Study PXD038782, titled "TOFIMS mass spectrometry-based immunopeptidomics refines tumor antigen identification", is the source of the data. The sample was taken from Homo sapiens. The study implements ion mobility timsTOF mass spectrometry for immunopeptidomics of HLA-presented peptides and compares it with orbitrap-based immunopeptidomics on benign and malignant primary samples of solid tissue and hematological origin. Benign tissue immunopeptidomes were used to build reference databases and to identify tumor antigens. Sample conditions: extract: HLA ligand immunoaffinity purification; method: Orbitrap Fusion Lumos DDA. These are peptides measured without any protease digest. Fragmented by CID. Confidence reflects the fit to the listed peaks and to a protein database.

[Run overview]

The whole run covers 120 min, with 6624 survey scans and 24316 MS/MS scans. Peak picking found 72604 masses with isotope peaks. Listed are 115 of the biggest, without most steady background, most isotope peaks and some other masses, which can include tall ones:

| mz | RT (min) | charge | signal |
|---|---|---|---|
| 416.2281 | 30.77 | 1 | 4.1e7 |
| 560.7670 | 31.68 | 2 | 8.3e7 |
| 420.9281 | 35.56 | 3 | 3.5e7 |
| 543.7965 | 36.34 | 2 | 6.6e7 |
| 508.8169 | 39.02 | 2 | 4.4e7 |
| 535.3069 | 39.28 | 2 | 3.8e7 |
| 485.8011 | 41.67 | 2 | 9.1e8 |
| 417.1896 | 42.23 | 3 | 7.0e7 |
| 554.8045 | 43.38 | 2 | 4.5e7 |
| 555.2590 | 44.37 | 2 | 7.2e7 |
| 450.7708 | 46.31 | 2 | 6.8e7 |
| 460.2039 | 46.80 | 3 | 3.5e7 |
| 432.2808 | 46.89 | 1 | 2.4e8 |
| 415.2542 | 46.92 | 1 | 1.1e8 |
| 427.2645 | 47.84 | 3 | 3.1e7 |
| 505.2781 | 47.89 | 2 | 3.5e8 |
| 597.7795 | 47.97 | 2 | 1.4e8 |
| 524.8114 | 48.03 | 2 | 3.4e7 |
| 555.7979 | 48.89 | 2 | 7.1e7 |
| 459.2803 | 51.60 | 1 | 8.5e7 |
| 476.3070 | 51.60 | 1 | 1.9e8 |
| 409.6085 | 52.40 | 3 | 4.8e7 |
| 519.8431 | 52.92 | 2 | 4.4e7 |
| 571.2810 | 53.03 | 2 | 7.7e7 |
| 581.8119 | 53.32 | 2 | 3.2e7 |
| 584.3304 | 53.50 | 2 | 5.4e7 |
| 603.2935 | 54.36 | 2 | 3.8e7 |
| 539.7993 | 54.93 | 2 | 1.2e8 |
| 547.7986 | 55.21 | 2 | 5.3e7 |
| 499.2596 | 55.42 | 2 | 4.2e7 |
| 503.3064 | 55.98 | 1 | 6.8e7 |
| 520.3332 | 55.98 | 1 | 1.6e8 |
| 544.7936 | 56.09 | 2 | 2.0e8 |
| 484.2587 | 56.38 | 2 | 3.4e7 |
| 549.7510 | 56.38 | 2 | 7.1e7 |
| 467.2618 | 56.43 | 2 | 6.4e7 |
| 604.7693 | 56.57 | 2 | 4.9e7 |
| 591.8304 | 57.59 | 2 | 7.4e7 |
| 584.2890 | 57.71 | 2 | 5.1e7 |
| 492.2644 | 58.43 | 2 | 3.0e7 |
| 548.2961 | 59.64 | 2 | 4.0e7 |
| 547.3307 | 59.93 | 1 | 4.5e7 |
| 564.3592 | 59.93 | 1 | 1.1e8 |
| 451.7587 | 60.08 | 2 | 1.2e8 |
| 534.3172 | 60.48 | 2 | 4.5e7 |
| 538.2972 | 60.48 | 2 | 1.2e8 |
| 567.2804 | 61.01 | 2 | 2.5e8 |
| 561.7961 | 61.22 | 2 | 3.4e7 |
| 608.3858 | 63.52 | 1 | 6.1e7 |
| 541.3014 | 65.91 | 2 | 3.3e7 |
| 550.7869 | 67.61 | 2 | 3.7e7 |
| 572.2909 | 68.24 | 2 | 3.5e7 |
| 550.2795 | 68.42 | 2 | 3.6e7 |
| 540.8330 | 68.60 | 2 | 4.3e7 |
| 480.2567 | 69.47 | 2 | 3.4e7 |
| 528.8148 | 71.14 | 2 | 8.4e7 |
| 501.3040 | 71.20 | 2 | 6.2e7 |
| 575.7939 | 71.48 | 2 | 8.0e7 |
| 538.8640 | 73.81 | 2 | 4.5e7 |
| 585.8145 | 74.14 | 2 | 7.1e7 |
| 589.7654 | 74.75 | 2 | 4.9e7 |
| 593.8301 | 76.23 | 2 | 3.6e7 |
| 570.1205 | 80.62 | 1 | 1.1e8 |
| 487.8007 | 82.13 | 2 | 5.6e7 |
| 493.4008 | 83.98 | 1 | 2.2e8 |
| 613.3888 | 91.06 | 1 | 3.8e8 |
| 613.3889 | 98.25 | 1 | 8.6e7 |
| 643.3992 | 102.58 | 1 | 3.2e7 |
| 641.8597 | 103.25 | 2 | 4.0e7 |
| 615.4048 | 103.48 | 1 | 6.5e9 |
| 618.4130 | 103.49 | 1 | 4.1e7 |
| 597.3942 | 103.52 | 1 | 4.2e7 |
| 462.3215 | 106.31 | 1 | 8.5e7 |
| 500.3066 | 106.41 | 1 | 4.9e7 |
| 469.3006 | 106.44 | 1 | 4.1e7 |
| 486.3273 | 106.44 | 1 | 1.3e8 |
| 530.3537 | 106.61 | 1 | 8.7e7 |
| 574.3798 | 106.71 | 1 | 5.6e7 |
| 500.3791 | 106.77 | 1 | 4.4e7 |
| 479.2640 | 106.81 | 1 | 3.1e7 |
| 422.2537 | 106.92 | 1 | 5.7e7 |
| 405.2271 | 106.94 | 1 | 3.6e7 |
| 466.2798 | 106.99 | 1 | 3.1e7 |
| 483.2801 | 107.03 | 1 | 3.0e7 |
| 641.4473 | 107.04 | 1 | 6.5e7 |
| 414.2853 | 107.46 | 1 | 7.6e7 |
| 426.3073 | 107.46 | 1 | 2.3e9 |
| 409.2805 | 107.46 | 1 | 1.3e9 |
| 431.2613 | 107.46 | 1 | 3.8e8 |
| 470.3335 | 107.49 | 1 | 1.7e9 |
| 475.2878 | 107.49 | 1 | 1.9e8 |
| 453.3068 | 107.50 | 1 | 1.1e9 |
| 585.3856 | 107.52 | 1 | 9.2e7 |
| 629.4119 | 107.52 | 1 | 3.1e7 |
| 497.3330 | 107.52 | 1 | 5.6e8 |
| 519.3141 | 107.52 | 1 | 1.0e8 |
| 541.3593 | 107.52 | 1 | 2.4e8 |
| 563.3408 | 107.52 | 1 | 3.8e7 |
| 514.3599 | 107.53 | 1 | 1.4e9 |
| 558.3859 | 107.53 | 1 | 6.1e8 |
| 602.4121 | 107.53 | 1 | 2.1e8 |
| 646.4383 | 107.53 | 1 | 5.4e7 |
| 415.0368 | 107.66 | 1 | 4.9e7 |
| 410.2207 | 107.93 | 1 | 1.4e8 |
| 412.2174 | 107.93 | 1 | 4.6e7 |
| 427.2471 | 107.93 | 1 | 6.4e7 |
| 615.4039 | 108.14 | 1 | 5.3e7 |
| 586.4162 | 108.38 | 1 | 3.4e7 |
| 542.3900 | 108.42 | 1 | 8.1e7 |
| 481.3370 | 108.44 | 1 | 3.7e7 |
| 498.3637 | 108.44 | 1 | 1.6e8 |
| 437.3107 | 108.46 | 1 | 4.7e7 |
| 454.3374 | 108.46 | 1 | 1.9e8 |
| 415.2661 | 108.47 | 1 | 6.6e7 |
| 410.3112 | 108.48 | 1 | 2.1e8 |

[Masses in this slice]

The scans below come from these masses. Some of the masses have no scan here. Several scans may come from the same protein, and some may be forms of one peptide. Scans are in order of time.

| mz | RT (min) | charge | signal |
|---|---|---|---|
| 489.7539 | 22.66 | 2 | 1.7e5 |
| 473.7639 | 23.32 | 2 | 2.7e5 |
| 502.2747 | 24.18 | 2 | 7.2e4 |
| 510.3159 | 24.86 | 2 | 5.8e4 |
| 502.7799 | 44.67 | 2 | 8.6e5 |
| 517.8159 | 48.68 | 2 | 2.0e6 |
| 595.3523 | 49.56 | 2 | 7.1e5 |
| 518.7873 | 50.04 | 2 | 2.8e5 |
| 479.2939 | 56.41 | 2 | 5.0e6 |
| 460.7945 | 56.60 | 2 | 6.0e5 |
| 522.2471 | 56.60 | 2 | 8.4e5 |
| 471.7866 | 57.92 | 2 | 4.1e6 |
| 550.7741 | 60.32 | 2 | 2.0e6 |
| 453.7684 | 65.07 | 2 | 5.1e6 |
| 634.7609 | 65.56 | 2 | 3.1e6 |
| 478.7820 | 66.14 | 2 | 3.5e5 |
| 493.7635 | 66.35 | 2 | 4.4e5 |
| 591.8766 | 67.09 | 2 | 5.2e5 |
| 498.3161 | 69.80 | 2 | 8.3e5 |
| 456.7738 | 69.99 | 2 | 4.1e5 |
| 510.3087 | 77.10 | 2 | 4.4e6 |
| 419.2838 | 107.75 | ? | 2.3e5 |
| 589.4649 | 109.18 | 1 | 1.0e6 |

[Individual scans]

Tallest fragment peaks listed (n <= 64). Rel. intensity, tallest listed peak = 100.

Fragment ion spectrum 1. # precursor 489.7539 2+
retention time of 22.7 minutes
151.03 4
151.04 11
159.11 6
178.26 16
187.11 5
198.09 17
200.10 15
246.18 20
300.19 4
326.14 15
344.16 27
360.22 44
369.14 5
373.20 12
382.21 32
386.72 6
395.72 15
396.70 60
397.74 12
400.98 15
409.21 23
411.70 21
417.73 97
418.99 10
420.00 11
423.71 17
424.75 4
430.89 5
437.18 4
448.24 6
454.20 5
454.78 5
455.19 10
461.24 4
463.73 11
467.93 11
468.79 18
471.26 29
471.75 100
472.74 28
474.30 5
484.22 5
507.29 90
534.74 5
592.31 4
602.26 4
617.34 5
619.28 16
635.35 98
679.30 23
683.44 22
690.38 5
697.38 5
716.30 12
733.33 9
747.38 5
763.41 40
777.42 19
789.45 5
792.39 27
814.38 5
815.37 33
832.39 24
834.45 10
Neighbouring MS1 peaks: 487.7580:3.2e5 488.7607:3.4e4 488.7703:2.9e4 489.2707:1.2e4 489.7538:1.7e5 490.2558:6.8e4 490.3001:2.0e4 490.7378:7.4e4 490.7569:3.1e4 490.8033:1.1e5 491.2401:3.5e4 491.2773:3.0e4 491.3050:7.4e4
Peptide candidates:
#1 GSAQQFNVK, probability 99%
From: Synaptotagmin-13 (SYT13, Q7L8C5)
Fragment annotation: b(3)-H2O at 198.09, int AQ at 200.10, y(2) at 246.18, b(4)-H2O at 326.14, b(4) at 344.16, y(3) at 360.22, y(6) 2+ at 382.21, y(7)-NH3 2+ at 409.21, y(7) 2+ at 417.73, b(5)-H2O at 454.20, b(5)-NH3 at 455.19, y(8) 2+ at 461.24, y(4) at 507.29, b(6)-NH3 at 602.26, b(6) at 619.28, y(5) at 635.35, b(7)-NH3 at 716.30, b(7) at 733.33, y(6) at 763.41, b(8)-H2O at 814.38, b(8)-NH3 at 815.37, b(8) at 832.39, y(7) at 834.45

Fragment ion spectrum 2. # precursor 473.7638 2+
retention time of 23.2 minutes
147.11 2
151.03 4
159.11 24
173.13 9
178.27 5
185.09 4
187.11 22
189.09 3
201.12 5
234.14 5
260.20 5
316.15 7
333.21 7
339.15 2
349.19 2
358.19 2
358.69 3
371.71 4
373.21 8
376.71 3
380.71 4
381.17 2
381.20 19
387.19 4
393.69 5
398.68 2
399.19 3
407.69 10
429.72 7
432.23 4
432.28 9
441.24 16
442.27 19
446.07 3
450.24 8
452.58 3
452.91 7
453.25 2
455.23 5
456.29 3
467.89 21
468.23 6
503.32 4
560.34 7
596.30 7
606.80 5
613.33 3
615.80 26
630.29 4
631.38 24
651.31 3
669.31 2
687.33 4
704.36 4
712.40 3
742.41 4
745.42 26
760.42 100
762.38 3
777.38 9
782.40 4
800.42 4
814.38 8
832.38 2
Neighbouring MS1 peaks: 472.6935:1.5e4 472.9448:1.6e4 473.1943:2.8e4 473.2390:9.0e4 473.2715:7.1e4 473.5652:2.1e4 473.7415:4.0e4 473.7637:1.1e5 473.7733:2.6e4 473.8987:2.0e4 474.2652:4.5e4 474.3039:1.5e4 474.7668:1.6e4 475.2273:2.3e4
Peptide candidates:
#1 SVEAQTALK, probability 99%
From: Synaptotagmin-13 (SYT13, Q7L8C5)
Fragment annotation: y(1) at 147.11, a(2) at 159.11, b(2) at 187.11, y(2) at 260.20, b(3) at 316.15, y(7)-H2O 2+ at 371.71, y(7) 2+ at 380.71, b(4) at 387.19, y(4) at 432.28, y(5) at 560.34, y(6) at 631.38, b(7) at 687.33, y(7)-H2O at 742.41, y(7) at 760.42, b(8)-H2O at 782.40, b(8) at 800.42

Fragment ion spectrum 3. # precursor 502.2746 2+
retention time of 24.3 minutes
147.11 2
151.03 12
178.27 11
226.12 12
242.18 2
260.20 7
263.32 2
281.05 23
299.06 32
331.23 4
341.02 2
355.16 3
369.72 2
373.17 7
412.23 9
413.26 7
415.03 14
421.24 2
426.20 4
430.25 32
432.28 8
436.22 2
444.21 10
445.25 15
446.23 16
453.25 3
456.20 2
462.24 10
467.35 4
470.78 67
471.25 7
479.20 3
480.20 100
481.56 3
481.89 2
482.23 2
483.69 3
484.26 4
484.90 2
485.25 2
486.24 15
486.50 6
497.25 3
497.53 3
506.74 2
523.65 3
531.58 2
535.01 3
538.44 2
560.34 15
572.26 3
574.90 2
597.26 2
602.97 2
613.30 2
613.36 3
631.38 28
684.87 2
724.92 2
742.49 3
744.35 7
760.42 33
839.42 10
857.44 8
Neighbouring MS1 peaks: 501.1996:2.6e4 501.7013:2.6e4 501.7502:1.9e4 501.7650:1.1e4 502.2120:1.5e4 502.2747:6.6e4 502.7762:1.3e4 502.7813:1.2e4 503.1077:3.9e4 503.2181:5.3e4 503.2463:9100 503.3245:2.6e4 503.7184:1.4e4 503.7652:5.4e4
Relative to scan 2, this peptide measures about 57.02 Da heavier. Shared peaks include that scan's y(1), y(2), y(4), y(5), y(6) and y(7). Shifted by that mass: that scan's b(3) to 373.17 (b(4) here), b(4) to 444.21 (b(5) here), b(7) to 744.35 (b(8) here), b(8) to 857.44 (b(9) here).
Peptide candidates:
#1 GSVEAQTALK, probability 99%
From: Synaptotagmin-13 (SYT13, Q7L8C5)
Fragment annotation: y(1) at 147.11, b(3)-H2O at 226.12, y(2)-H2O at 242.18, y(2) at 260.20, y(3) at 331.23, b(4)-H2O at 355.16, b(4) at 373.17, y(8)-H2O 2+ at 421.24, b(5)-H2O at 426.20, y(8) 2+ at 430.25, y(4) at 432.28, b(5) at 444.21, y(5) at 560.34, b(6) at 572.26, y(6)-H2O at 613.36, y(6) at 631.38, b(8) at 744.35, y(7) at 760.42, b(9)-H2O at 839.42, b(9) at 857.44

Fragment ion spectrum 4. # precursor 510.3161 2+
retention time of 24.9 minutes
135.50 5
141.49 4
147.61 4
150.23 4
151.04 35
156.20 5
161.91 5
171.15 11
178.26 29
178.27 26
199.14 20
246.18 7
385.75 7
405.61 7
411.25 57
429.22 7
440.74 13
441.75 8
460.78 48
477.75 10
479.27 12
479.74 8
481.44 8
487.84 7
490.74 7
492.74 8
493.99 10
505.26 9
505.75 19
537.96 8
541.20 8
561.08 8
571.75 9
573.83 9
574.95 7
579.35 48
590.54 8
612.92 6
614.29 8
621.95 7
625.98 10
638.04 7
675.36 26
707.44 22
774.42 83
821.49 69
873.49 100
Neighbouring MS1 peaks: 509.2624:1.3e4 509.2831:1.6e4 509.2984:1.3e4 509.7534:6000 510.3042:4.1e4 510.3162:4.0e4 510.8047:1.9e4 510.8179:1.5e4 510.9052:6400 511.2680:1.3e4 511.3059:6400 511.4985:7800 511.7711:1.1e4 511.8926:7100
Peptide candidates:
#1 VVNKTIFAK, probability 98%
From: 26S proteasome non-ATPase regulatory subunit 12 (PSMD12, O00232)
Fragment annotation: a(2) at 171.15, b(2) at 199.14, y(7) 2+ at 411.25, y(8) 2+ at 460.78, y(5) at 579.35, y(6) at 707.44, y(7) at 821.49

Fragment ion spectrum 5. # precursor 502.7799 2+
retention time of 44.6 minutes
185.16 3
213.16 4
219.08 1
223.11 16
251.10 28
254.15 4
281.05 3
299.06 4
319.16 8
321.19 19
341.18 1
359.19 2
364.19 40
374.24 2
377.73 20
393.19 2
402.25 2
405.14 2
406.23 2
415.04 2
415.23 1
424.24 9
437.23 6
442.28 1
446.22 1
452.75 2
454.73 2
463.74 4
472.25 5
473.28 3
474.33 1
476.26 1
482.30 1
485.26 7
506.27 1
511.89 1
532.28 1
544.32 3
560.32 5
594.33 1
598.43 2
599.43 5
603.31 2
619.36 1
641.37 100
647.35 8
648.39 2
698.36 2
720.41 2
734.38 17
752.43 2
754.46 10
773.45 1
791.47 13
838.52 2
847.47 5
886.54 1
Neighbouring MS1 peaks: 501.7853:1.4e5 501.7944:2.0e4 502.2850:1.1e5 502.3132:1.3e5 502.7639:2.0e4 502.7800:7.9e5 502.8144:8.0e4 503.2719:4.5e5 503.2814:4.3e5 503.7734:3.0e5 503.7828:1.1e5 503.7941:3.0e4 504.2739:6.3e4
Peptide candidates:
#1 SYLPAANRL, probability 99%
From: Synaptotagmin-13 (SYT13, Q7L8C5)
Fragment annotation: a(2) at 223.11, b(2) at 251.10, y(6) 2+ at 321.19, b(3) at 364.19, y(7) 2+ at 377.73, y(3) at 402.25, b(8) 2+ at 437.23, y(4) at 473.28, b(5) at 532.28, y(5) at 544.32, b(6) at 603.31, y(6) at 641.37, y(7) at 754.46

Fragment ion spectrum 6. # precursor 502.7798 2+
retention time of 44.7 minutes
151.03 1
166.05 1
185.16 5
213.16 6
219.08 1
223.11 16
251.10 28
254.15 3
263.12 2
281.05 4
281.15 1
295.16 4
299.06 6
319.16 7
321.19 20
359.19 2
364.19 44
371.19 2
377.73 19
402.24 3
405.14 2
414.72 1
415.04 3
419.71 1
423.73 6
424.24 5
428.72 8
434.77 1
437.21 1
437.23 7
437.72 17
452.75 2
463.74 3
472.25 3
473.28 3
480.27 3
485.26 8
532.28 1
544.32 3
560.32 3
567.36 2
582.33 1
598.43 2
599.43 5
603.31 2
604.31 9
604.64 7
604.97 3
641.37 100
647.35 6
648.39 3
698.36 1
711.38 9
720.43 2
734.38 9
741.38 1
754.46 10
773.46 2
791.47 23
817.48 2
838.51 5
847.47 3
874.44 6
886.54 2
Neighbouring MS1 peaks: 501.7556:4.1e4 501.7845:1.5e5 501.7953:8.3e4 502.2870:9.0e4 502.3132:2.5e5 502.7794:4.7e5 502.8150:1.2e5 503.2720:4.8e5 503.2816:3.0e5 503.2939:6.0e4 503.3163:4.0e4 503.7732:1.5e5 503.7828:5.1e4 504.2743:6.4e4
The same precursor as scan 5 and at about the same time. The peaks in common include that scan's b(8) 2+, y(3), y(4), y(5), y(6), y(6) 2+, y(7) and y(7) 2+.
Peptide candidates:
#1 SYLPAANRL, probability 99%
From: Synaptotagmin-13 (SYT13, Q7L8C5)
Fragment annotation: a(2) at 223.11, b(2) at 251.10, y(6) 2+ at 321.19, b(3) at 364.19, y(7) 2+ at 377.73, y(3) at 402.24, b(8)-NH3 2+ at 428.72, b(8) 2+ at 437.23, y(4) at 473.28, b(5) at 532.28, y(5) at 544.32, b(6) at 603.31, y(6) at 641.37, y(7) at 754.46

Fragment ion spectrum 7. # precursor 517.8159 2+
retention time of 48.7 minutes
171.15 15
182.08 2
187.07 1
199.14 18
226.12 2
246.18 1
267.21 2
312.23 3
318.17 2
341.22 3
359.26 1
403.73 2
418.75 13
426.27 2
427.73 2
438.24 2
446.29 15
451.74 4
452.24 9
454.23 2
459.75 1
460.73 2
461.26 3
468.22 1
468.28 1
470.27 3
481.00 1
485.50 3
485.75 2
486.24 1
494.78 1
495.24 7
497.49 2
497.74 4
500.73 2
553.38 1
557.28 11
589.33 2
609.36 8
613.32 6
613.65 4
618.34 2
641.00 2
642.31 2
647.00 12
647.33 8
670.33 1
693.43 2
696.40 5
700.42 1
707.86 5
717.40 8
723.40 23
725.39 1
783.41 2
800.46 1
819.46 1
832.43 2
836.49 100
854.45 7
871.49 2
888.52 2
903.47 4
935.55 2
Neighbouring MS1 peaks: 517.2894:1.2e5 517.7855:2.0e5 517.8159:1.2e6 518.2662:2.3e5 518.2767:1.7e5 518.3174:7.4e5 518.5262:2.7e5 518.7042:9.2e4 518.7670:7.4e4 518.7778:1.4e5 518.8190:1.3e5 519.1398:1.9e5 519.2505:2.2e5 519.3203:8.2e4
Peptide candidates:
#1 VVINYSIVK, probability 99%
From: Ena/VASP-like protein (EVL, Q9UI08)
Fragment annotation: a(2) at 171.15, b(2) at 199.14, y(2) at 246.18, b(3) at 312.23, y(3) at 359.26, y(7) 2+ at 418.75, b(4) at 426.27, y(8) 2+ at 468.28, b(5) at 589.33, y(5) at 609.36, y(6) at 723.40, y(7)-NH3 at 819.46, y(7) at 836.49, b(8)-NH3 at 871.49, b(8) at 888.52, y(8) at 935.55

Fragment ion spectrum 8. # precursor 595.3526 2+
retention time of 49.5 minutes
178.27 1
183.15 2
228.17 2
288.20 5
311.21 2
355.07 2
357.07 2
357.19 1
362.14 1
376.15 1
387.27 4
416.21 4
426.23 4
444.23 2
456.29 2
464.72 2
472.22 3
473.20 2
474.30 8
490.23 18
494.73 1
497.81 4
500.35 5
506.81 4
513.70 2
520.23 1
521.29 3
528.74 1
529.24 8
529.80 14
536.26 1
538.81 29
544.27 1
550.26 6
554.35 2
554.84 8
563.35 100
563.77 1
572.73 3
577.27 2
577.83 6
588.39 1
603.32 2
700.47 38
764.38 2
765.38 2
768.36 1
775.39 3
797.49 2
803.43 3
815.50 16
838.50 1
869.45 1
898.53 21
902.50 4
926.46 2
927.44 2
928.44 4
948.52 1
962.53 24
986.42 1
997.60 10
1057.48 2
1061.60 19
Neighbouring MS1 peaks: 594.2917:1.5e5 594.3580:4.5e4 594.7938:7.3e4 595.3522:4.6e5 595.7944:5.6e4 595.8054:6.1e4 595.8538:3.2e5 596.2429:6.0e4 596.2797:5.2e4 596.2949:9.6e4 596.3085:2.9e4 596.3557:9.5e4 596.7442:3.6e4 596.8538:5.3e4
Peptide candidates:
#1 KVM(+15.99)DLSIVRL, probability 99%
From: Nuclear factor NF-kappa-B p100 subunit (NFKB2, Q00653)
Fragment annotation: b(2) at 228.17, y(2) at 288.20, b(3)-CH4SO at 311.21, b(3)-H2O at 357.19, int VM(+15.99)D at 362.14, int M(+15.99)DL at 376.15, y(3) at 387.27, b(4)-CH4SO at 426.23, int SIVR at 456.29, b(4)-H2O at 472.22, b(4)-NH3 at 473.20, b(4) at 490.23, y(4) at 500.35, b(9)-NH3 2+ at 521.29, b(9) 2+ at 529.80, p-CH4SO 2+ at 563.35, b(5) at 603.32, y(6) at 700.47, y(7)-H2O at 797.49, b(7) at 803.43, y(7) at 815.50, b(8)-CH4SO at 838.50, y(8)-CH4SO at 898.53, b(8) at 902.50, y(8) at 962.53, y(9)-CH4SO at 997.60, y(9) at 1061.60

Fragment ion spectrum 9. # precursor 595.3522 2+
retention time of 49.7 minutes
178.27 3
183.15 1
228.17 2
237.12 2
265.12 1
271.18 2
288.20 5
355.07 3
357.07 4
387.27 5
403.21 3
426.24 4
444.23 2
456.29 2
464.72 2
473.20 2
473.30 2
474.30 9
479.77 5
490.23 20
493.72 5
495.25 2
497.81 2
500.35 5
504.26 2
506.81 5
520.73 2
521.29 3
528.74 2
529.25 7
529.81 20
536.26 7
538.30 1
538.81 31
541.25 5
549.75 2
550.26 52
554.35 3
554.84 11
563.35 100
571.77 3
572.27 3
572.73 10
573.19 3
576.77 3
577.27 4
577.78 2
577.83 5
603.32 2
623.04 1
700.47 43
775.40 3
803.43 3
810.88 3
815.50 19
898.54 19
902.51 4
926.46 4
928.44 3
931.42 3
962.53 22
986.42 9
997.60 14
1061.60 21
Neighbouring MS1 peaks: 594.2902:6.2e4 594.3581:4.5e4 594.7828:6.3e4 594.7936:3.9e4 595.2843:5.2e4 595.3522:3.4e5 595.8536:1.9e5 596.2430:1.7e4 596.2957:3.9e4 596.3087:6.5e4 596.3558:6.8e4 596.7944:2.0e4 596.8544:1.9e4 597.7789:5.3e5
Same precursor as scan 8 and at about the same time. Shared peaks include scan 8's b(9) 2+, y(2), y(3), y(4), y(6), y(7), y(8) and y(9).
Peptide candidates:
#1 KVM(+15.99)DLSIVRL, probability 99%
From: Nuclear factor NF-kappa-B p100 subunit (NFKB2, Q00653)
Fragment annotation: b(2) at 228.17, y(2)-NH3 at 271.18, y(2) at 288.20, y(3) at 387.27, b(4)-CH4SO at 426.24, int SIVR at 456.29, b(4)-NH3 at 473.20, b(4) at 490.23, y(4) at 500.35, b(9)-NH3 2+ at 521.29, b(9) 2+ at 529.81, p-CH4SO 2+ at 563.35, b(5) at 603.32, y(6) at 700.47, b(7) at 803.43, y(7) at 815.50, y(8)-CH4SO at 898.54, b(8) at 902.51, y(8) at 962.53, y(9)-CH4SO at 997.60, y(9) at 1061.60

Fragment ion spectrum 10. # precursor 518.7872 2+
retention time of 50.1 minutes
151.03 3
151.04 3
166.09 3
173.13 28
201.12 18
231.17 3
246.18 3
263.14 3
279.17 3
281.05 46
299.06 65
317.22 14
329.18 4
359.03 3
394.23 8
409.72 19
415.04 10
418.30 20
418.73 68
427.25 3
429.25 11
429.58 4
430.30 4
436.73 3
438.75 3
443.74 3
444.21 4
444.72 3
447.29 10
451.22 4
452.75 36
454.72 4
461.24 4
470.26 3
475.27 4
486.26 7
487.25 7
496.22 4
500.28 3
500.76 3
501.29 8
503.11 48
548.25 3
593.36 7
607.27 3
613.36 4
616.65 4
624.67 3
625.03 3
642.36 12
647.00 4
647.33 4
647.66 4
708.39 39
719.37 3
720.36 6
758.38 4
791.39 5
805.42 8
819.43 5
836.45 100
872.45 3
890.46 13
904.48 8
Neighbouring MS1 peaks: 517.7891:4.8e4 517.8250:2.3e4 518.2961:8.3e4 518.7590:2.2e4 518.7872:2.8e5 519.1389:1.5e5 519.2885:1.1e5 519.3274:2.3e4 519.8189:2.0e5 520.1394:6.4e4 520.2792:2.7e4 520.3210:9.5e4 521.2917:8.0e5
Peptide candidates:
#1 SLQDYIAVK, probability 99%
From: Small ribosomal subunit protein uS7 (RPS5, P46782)
Fragment annotation: a(2) at 173.13, b(2) at 201.12, y(2) at 246.18, y(3) at 317.22, b(3) at 329.18, y(7)-H2O 2+ at 409.72, y(7) 2+ at 418.73, y(4) at 430.30, b(4) at 444.21, y(8) 2+ at 475.27, y(5) at 593.36, b(5) at 607.27, y(6) at 708.39, b(6) at 720.36, b(7) at 791.39, y(7)-NH3 at 819.43, y(7) at 836.45, b(8)-H2O at 872.45, b(8) at 890.46

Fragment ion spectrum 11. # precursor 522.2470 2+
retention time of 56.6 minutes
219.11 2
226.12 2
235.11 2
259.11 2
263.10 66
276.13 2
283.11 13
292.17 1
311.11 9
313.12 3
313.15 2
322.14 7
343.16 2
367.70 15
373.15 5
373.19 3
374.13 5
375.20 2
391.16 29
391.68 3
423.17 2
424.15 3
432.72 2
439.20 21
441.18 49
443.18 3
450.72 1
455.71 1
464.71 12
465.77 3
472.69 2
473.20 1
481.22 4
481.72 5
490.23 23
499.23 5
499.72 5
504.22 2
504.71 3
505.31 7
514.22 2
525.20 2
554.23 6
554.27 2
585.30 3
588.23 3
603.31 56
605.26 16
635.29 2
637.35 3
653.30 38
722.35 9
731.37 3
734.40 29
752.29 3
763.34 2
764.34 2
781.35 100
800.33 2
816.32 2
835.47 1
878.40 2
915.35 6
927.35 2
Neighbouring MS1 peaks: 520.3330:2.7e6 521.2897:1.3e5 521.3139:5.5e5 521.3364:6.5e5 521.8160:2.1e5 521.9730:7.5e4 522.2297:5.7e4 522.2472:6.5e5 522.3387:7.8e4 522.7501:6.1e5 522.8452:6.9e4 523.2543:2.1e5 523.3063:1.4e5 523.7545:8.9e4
Peptide candidates:
#1 AYSPAIQM(+15.99)F, probability 99%
From: UDP-glucose:glycoprotein glucosyltransferase 2 (UGGT2, Q9NYU1)
Fragment annotation: b(2) at 235.11, y(2) at 313.12, b(3) at 322.14, y(3)-H2O at 423.17, y(3)-NH3 at 424.15, y(3) at 441.18, b(5) at 490.23, y(4) at 554.27, b(6)-H2O at 585.30, b(6) at 603.31, y(6) at 722.35, b(7) at 731.37, b(8) at 878.40

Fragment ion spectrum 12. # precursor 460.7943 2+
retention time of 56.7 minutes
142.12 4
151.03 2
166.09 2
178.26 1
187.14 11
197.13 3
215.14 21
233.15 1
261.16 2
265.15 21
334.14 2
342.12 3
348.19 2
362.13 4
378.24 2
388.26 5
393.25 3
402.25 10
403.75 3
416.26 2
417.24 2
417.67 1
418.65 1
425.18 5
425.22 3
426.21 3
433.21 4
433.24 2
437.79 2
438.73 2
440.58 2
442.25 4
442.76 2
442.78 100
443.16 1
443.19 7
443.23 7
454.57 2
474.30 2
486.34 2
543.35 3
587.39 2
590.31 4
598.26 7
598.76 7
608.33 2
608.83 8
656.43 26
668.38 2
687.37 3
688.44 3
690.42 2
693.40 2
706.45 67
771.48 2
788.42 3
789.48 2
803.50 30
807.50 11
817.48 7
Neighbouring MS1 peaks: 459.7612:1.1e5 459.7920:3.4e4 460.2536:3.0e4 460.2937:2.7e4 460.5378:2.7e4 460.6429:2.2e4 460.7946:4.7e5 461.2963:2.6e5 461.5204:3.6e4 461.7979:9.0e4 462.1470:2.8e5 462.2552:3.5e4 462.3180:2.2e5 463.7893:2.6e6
Peptide candidates:
#1 ITSKILFV, probability 99%
From: Ufm1-specific protease 2 (UFSP2, Q9NUQ7)
Fragment annotation: a(2) at 187.14, b(2)-H2O at 197.13, b(2) at 215.14, int LF at 261.16, y(2) at 265.15, y(3) at 378.24, b(7)-H2O 2+ at 393.25, b(7) 2+ at 402.25, b(5) at 543.35, b(6) at 656.43, y(6)-H2O at 688.44, y(6) at 706.45, y(7)-H2O at 789.48, b(7) at 803.50, y(7) at 807.50

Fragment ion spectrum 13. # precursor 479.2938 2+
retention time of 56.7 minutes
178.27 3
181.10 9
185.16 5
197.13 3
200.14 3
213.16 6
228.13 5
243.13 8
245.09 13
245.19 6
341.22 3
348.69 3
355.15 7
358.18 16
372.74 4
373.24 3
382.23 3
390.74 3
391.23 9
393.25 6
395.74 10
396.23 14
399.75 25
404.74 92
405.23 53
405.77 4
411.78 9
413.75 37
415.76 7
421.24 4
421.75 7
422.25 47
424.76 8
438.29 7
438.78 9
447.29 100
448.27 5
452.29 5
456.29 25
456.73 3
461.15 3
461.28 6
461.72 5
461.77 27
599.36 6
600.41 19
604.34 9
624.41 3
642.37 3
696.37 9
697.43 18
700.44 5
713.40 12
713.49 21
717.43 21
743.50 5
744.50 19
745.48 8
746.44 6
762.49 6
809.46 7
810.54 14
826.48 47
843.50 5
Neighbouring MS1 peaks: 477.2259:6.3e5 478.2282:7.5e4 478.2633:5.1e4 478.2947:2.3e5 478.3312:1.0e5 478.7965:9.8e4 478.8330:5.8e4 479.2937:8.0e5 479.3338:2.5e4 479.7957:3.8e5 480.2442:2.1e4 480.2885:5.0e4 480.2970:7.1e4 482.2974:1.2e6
Peptide candidates:
#1 M(+15.99)PIKINLI, probability 99%
From: Eukaryotic translation initiation factor 2 subunit 1 (EIF2S1, P05198)
Fragment annotation: b(2)-CH4SO at 181.10, int IN-CO at 200.14, int IN at 228.13, b(2) at 245.09, y(2) at 245.19, y(3)-H2O at 341.22, b(6)-NH3 2+ at 348.69, b(3) at 358.18, b(7)-H2O 2+ at 404.74, b(7)-NH3 2+ at 405.23, y(7) 2+ at 405.77, b(7) 2+ at 413.75, p-CH4SO 2+ at 447.29, b(5) at 599.36, y(5) at 600.41, b(6)-NH3 at 696.37, b(6) at 713.40, y(6) at 713.49, b(7)-CH4SO at 762.49, b(7)-NH3 at 809.46, y(7) at 810.54, b(7) at 826.48

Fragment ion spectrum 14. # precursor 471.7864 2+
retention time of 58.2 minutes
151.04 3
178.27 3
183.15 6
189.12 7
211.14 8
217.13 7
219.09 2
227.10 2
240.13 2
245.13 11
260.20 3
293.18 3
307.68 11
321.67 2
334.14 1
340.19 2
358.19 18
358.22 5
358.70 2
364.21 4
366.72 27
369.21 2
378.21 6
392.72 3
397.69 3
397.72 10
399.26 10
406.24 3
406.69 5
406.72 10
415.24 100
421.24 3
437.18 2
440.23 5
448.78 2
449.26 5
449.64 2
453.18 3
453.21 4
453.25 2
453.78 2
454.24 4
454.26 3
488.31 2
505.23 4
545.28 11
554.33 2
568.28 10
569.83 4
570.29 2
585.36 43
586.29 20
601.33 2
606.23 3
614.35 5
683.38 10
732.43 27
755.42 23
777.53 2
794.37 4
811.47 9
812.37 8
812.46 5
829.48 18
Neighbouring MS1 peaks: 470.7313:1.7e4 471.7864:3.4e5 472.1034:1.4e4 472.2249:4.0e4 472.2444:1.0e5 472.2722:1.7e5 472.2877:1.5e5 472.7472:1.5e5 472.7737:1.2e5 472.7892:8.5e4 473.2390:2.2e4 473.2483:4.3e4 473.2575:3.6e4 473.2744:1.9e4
Peptide candidates:
#1 IPFPVEKI, probability 99%
From: Nuclear factor erythroid 2-related factor 2 (NFE2L2, Q16236)
Fragment annotation: a(2) at 183.15, b(2) at 211.14, int PF-CO at 217.13, int PF at 245.13, y(2) at 260.20, y(5) 2+ at 293.18, b(3) at 358.22, y(6) 2+ at 366.72, b(7) 2+ at 406.24, y(7) 2+ at 415.24, int PVEK at 454.26, y(4) at 488.31, b(5) at 554.33, int PFPVE at 570.29, y(5) at 585.36, b(6) at 683.38, y(6) at 732.43, b(7) at 811.47, y(7)-NH3 at 812.46, y(7) at 829.48

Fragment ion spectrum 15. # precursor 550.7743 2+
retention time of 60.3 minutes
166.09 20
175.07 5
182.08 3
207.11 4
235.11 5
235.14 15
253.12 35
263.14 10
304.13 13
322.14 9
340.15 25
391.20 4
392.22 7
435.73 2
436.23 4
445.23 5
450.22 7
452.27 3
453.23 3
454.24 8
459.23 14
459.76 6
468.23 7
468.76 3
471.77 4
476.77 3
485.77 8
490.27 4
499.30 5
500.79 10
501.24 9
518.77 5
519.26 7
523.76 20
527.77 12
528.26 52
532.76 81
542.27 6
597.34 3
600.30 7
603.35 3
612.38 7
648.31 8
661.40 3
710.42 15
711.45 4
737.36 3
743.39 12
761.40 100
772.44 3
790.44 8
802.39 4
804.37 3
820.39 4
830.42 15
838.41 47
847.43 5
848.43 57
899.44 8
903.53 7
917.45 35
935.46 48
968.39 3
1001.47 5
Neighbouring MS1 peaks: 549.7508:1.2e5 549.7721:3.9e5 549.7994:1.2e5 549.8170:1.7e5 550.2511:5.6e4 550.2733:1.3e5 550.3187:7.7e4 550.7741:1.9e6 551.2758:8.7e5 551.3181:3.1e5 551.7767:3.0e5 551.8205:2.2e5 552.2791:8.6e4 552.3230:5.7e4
Peptide candidates:
#1 VYTHFLSSF, probability 99%
From: Kidney mitochondrial carrier protein 1 (SLC25A30, Q5SVS4)
Fragment annotation: y(1) at 166.09, int SS at 175.07, y(2)-H2O at 235.11, a(2) at 235.14, y(2) at 253.12, b(2) at 263.14, y(3)-H2O at 322.14, y(3) at 340.15, y(4) at 453.23, b(8)-H2O 2+ at 459.23, b(8) 2+ at 468.23, b(4) at 501.24, y(5) at 600.30, b(5) at 648.31, y(6) at 737.36, b(6)-H2O at 743.39, b(6) at 761.40, y(7)-H2O at 820.39, b(7)-H2O at 830.42, y(7) at 838.41, b(7) at 848.43, b(8)-H2O at 917.45, b(8) at 935.46, y(8) at 1001.47

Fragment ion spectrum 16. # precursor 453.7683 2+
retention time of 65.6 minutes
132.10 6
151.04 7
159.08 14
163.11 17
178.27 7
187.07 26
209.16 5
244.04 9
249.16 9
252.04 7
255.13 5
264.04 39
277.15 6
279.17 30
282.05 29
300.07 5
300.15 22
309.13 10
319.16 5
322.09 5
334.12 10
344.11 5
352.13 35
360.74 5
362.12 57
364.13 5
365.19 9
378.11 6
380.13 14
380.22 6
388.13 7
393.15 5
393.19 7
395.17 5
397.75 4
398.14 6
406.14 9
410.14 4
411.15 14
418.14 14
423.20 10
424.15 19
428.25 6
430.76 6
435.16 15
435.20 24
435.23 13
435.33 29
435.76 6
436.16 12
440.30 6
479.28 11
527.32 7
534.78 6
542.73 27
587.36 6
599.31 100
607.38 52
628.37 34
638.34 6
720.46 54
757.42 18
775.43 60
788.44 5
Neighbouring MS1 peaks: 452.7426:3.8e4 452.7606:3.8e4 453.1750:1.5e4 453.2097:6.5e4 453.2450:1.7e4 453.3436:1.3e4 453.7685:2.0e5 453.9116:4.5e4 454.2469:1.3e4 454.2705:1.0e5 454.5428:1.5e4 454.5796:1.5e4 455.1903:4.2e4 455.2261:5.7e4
Peptide candidates:
#1 DALKVTFL, probability 99%
From: Retrotransposon Gag-like protein 8A (RTL8A, Q9BWD3) (or a close relative)
Fragment annotation: y(1) at 132.10, a(2) at 159.08, b(2) at 187.07, y(2) at 279.17, b(3) at 300.15, y(6) 2+ at 360.74, y(3) at 380.22, b(4) at 428.25, y(4) at 479.28, b(5) at 527.32, y(5) at 607.38, b(6) at 628.37, y(6) at 720.46, b(7)-H2O at 757.42, b(7) at 775.43

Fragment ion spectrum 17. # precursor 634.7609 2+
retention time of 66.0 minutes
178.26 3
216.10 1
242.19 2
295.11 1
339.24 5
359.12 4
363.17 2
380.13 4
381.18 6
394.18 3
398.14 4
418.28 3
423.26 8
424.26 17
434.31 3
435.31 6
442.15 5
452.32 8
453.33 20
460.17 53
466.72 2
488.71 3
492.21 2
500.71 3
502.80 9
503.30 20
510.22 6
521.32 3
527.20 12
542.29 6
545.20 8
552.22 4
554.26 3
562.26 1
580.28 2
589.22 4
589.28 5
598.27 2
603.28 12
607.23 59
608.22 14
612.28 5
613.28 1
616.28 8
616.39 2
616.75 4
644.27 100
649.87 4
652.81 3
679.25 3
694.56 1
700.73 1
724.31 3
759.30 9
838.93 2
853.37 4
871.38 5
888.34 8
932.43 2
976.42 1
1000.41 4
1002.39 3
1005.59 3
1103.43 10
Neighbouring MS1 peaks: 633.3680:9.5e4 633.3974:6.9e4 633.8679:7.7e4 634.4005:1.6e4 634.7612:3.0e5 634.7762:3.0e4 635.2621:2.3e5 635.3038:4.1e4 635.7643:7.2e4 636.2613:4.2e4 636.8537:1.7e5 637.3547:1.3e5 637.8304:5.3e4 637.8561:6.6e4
Peptide candidates:
#1 SYM(+15.99)FVDENTF, probability 99%
From: Retrotransposon Gag-like protein 8A (RTL8A, Q9BWD3) (or a close relative)
Fragment annotation: int NT at 216.10, int M(+15.99)F at 295.11, int DEN at 359.12, y(3)-H2O at 363.17, b(3)-H2O at 380.13, y(3) at 381.18, int M(+15.99)FV at 394.18, b(3) at 398.14, int DENT at 460.17, y(4)-H2O at 492.21, y(4) at 510.22, b(4)-H2O at 527.20, b(4) at 545.20, b(5)-CH4SO at 580.28, y(5)-H2O at 607.23, y(5)-NH3 at 608.22, a(5) at 616.28, b(5) at 644.27, y(6) at 724.31, b(6) at 759.30, y(7)-H2O at 853.37, y(7) at 871.38, b(7) at 888.34, y(8)-H2O at 1000.41, b(8) at 1002.39, b(9) at 1103.43

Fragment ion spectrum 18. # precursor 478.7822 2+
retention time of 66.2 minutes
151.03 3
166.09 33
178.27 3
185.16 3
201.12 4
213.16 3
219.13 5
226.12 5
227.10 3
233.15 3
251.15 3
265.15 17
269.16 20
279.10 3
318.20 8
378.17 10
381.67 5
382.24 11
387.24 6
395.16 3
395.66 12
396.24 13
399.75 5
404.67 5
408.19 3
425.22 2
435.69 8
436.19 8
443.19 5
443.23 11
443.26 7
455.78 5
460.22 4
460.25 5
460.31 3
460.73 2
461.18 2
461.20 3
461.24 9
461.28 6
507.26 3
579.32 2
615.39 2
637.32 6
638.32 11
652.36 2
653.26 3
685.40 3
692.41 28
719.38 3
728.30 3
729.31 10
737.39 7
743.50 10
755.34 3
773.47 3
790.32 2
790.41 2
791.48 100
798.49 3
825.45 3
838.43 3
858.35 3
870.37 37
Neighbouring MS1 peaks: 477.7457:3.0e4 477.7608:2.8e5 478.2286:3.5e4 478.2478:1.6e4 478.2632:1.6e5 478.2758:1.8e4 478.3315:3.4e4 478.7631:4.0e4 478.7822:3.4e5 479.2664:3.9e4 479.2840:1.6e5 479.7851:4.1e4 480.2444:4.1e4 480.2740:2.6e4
Peptide candidates:
#1 ASLGHILVF, probability 99%
From: Phospholemman (FXYD1, O00168)
Fragment annotation: y(1) at 166.09, int LV-CO at 185.16, int SL at 201.12, int LV at 213.16, int HI at 251.15, y(2) at 265.15, b(8)-H2O 2+ at 387.24, b(8) 2+ at 396.24, y(7) 2+ at 399.75, b(6) at 579.32, y(6) at 685.40, b(7) at 692.41, b(8)-H2O at 773.47, b(8) at 791.48, y(7) at 798.49

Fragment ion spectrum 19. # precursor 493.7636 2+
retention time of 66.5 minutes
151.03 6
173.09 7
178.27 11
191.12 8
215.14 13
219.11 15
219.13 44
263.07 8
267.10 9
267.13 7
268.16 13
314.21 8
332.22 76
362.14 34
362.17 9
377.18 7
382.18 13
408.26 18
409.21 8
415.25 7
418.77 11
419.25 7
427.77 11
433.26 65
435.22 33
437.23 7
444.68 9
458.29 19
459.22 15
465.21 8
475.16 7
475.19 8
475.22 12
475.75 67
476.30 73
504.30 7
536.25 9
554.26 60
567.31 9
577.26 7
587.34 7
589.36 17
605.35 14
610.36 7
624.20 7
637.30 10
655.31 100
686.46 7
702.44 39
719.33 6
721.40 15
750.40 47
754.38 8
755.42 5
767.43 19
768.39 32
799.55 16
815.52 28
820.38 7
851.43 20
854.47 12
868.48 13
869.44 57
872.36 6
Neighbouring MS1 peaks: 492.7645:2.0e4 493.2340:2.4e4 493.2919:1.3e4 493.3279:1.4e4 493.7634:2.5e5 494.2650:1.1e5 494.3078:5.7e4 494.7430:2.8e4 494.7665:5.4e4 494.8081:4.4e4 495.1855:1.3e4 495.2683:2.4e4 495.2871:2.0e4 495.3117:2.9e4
Peptide candidates:
#1 FAYTATLTV, probability 99%
From: Zinc finger and BTB domain-containing protein 7A (ZBTB7A, O95365)
Fragment annotation: int TA at 173.09, a(2) at 191.12, int TL at 215.14, b(2) at 219.11, y(2) at 219.13, y(3)-H2O at 314.21, y(3) at 332.22, b(3) at 382.18, y(4)-H2O at 415.25, y(4) at 433.26, b(4)-H2O at 465.21, y(5) at 504.30, b(5)-H2O at 536.25, b(5) at 554.26, y(6)-H2O at 587.34, y(6) at 605.35, b(6)-H2O at 637.30, b(6) at 655.31, y(7)-H2O at 750.40, b(7) at 768.39, b(8)-H2O at 851.43, b(8) at 869.44

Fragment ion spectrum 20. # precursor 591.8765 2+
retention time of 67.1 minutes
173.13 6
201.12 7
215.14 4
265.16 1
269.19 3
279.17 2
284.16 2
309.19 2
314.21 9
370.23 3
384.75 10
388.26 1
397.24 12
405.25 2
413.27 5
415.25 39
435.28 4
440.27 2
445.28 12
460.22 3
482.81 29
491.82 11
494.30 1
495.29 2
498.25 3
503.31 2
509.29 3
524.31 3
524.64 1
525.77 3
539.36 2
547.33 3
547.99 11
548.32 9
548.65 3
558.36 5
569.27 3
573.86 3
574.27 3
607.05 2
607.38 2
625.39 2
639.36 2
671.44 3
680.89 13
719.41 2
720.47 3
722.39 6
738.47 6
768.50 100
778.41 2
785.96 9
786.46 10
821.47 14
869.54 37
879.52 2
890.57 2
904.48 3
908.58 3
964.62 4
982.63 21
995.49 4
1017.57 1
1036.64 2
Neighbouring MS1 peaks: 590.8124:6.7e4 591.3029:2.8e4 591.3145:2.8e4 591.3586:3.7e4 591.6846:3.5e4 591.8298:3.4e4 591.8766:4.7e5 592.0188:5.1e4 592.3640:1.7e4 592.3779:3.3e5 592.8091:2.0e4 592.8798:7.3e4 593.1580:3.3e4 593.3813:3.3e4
Peptide candidates:
#1 SLLTPILGIQK, probability 99%
From: Putative RNA polymerase II subunit B1 CTD phosphatase RPAP2 (RPAP2, Q8IXW5)
Fragment annotation: a(2) at 173.13, b(2) at 201.12, int LT at 215.14, b(3) at 314.21, y(7) 2+ at 384.75, y(3) at 388.26, b(4)-H2O at 397.24, b(4) at 415.25, y(8) 2+ at 435.28, y(4) at 445.28, y(9)-H2O 2+ at 482.81, y(9) 2+ at 491.82, b(5)-H2O at 494.30, y(10)-H2O 2+ at 539.36, y(5) at 558.36, b(6)-H2O at 607.38, b(6) at 625.39, y(6) at 671.44, b(7)-H2O at 720.47, b(7) at 738.47, y(7) at 768.50, y(8) at 869.54, b(9)-H2O at 890.57, b(9) at 908.58, y(9)-H2O at 964.62, y(9) at 982.63, b(10) at 1036.64

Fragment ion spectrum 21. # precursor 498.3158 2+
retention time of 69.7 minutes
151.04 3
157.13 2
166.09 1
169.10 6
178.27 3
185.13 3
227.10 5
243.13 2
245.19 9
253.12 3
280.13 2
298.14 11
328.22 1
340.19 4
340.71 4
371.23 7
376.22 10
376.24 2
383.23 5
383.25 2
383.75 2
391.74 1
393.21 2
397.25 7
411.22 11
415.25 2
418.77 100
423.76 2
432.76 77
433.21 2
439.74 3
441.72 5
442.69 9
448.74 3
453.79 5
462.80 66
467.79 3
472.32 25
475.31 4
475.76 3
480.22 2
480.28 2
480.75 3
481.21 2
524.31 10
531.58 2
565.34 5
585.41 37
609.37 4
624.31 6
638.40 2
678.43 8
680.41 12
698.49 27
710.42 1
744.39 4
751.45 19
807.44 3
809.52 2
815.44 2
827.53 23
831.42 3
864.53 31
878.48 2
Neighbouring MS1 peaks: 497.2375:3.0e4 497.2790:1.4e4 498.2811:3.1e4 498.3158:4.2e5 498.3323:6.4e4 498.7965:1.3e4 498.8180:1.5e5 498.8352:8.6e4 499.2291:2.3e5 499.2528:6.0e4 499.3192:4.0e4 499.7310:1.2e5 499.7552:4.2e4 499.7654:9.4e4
Peptide candidates:
#1 APELLRALL, probability 99%
From: Nuclear factor NF-kappa-B p100 subunit (NFKB2, Q00653)
Fragment annotation: int AL-CO at 157.13, b(2) at 169.10, int AL at 185.13, int PE at 227.10, int EL at 243.13, y(2) at 245.19, b(3)-H2O at 280.13, b(3) at 298.14, int PEL at 340.19, b(6) 2+ at 340.71, b(7) 2+ at 376.22, a(4) at 383.23, b(4)-H2O at 393.21, b(4) at 411.22, b(8)-H2O 2+ at 423.76, b(8) 2+ at 432.76, y(8)-H2O 2+ at 453.79, y(8) 2+ at 462.80, y(4) at 472.32, b(5) at 524.31, y(5) at 585.41, int PELLR at 609.37, b(6) at 680.41, y(6) at 698.49, b(7) at 751.45, y(7)-H2O at 809.52, y(7) at 827.53, b(8) at 864.53

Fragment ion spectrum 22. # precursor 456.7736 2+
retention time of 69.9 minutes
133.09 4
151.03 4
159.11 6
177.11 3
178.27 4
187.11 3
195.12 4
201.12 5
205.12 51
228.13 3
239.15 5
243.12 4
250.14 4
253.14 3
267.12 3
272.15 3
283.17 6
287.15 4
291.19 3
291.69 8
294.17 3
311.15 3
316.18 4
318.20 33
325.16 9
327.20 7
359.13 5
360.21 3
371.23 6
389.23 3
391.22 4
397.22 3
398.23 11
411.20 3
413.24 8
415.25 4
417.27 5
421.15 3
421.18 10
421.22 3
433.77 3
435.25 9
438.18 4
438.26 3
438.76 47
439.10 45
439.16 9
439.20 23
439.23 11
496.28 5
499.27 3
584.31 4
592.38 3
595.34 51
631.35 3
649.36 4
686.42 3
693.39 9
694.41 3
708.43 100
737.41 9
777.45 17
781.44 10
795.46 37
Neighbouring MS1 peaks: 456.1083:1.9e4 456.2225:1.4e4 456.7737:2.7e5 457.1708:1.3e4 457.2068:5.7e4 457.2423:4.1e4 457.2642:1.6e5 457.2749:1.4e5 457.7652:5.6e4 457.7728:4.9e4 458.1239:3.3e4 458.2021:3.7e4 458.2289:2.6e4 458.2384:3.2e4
Peptide candidates:
#1 LPVDAVISV, probability 98%
From: Ufm1-specific protease 2 (UFSP2, Q9NUQ7)
Fragment annotation: y(2)-H2O at 187.11, int IS at 201.12, y(2) at 205.12, y(3) at 318.20, int AVIS at 371.23, y(4) at 417.27, b(5) at 496.28, b(6) at 595.34, b(7) at 708.43, b(8)-H2O at 777.45, y(8)-H2O at 781.44, b(8) at 795.46

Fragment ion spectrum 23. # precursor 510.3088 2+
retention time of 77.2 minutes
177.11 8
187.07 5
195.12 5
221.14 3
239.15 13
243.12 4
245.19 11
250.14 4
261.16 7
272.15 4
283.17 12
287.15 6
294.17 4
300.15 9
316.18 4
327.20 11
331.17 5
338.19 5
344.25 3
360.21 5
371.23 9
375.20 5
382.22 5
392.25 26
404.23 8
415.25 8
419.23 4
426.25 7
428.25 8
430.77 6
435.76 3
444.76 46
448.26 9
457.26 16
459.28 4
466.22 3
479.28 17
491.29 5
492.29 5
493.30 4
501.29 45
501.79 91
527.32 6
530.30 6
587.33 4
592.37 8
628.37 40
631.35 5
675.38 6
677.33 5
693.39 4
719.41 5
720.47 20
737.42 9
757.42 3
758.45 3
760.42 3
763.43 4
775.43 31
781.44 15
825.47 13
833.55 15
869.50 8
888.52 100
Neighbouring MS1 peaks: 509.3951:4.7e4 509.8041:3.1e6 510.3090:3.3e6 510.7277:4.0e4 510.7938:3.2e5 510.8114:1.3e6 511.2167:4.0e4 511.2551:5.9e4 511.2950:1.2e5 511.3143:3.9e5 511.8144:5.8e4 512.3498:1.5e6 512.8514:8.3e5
Compared with scan 16, the neutral mass is about 113.08 Da heavier. The peaks in common include that scan's b(2), b(3), b(4), b(5), b(6) and b(7). Moved by the same mass: scan 16's y(1) to 245.19 (y(2) here), y(2) to 392.25 (y(3) here), y(3) to 493.30 (y(4) here), y(4) to 592.37 (y(5) here), y(5) to 720.47 (y(6) here).
Peptide candidates:
#1 DALKVTFLI, probability 99%
From: Retrotransposon Gag-like protein 8A (RTL8A, Q9BWD3) (or a close relative)
Fragment annotation: b(2) at 187.07, y(2) at 245.19, int FL at 261.16, b(3) at 300.15, y(3) at 392.25, b(4) at 428.25, b(8)-H2O 2+ at 435.76, b(8) 2+ at 444.76, y(4) at 493.30, p-NH3 2+ at 501.79, b(5) at 527.32, y(5) at 592.37, b(6) at 628.37, y(6) at 720.47, b(7)-H2O at 757.42, b(7) at 775.43, y(7) at 833.55, b(8) at 888.52

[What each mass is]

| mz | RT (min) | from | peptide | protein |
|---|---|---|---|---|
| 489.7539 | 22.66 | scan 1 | GSAQQFNVK | SYT13 |
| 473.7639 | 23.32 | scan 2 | SVEAQTALK | SYT13 |
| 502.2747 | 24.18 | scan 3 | GSVEAQTALK | SYT13 |
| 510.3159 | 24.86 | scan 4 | VVNKTIFAK | PSMD12 |
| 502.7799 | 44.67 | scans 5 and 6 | SYLPAANRL | SYT13 |
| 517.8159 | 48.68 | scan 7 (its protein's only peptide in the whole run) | VVINYSIVK | EVL (rests on one peptide) |
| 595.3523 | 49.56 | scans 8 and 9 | KVM(+15.99)DLSIVRL | NFKB2 |
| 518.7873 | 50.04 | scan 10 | SLQDYIAVK | RPS5 |
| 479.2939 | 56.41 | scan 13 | M(+15.99)PIKINLI | EIF2S1 |
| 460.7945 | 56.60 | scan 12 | ITSKILFV | UFSP2 |
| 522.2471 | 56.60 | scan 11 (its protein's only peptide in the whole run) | AYSPAIQM(+15.99)F | UGGT2 (rests on one peptide) |
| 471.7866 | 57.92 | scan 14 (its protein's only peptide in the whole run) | IPFPVEKI | NFE2L2 (rests on one peptide) |
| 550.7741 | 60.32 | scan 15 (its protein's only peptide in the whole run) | VYTHFLSSF | SLC25A30 (rests on one peptide) |
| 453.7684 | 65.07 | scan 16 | DALKVTFL | RTL8A (or a close relative) |
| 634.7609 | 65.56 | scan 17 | SYM(+15.99)FVDENTF | RTL8A (or a close relative) |
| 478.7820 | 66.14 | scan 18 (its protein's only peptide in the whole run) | ASLGHILVF | FXYD1 (rests on one peptide) |
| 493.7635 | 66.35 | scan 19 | FAYTATLTV | ZBTB7A |
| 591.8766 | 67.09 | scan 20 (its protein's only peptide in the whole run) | SLLTPILGIQK | RPAP2 (rests on one peptide) |
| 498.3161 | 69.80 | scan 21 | APELLRALL | NFKB2 |
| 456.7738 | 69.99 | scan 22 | LPVDAVISV | UFSP2 |
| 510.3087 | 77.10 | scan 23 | DALKVTFLI | RTL8A (or a close relative) |
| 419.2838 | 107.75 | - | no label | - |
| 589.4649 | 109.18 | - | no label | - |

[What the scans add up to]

- Scans 1, 2, 3, 5 and 6: 4 peptides of Synaptotagmin-13 (SYT13, Q7L8C5). These scans cover residues 57-65, 204-213 and 296-304 of its 426 residues.
- Scans 8, 9 and 21: 2 peptides of Nuclear factor NF-kappa-B p100 subunit (NFKB2, Q00653). These scans cover residues 183-192 and 574-582 of its 900 residues.
- Scans 12 and 22: 2 peptides of Ufm1-specific protease 2 (UFSP2, Q9NUQ7). These scans cover residues 148-156 and 366-373 of its 469 residues.
- Scans 16, 17 and 23: 3 peptides of Retrotransposon Gag-like protein 8A (RTL8A, Q9BWD3). These scans cover residues 49-58 and 61-69 of its 113 residues. Each could also come from a close relative.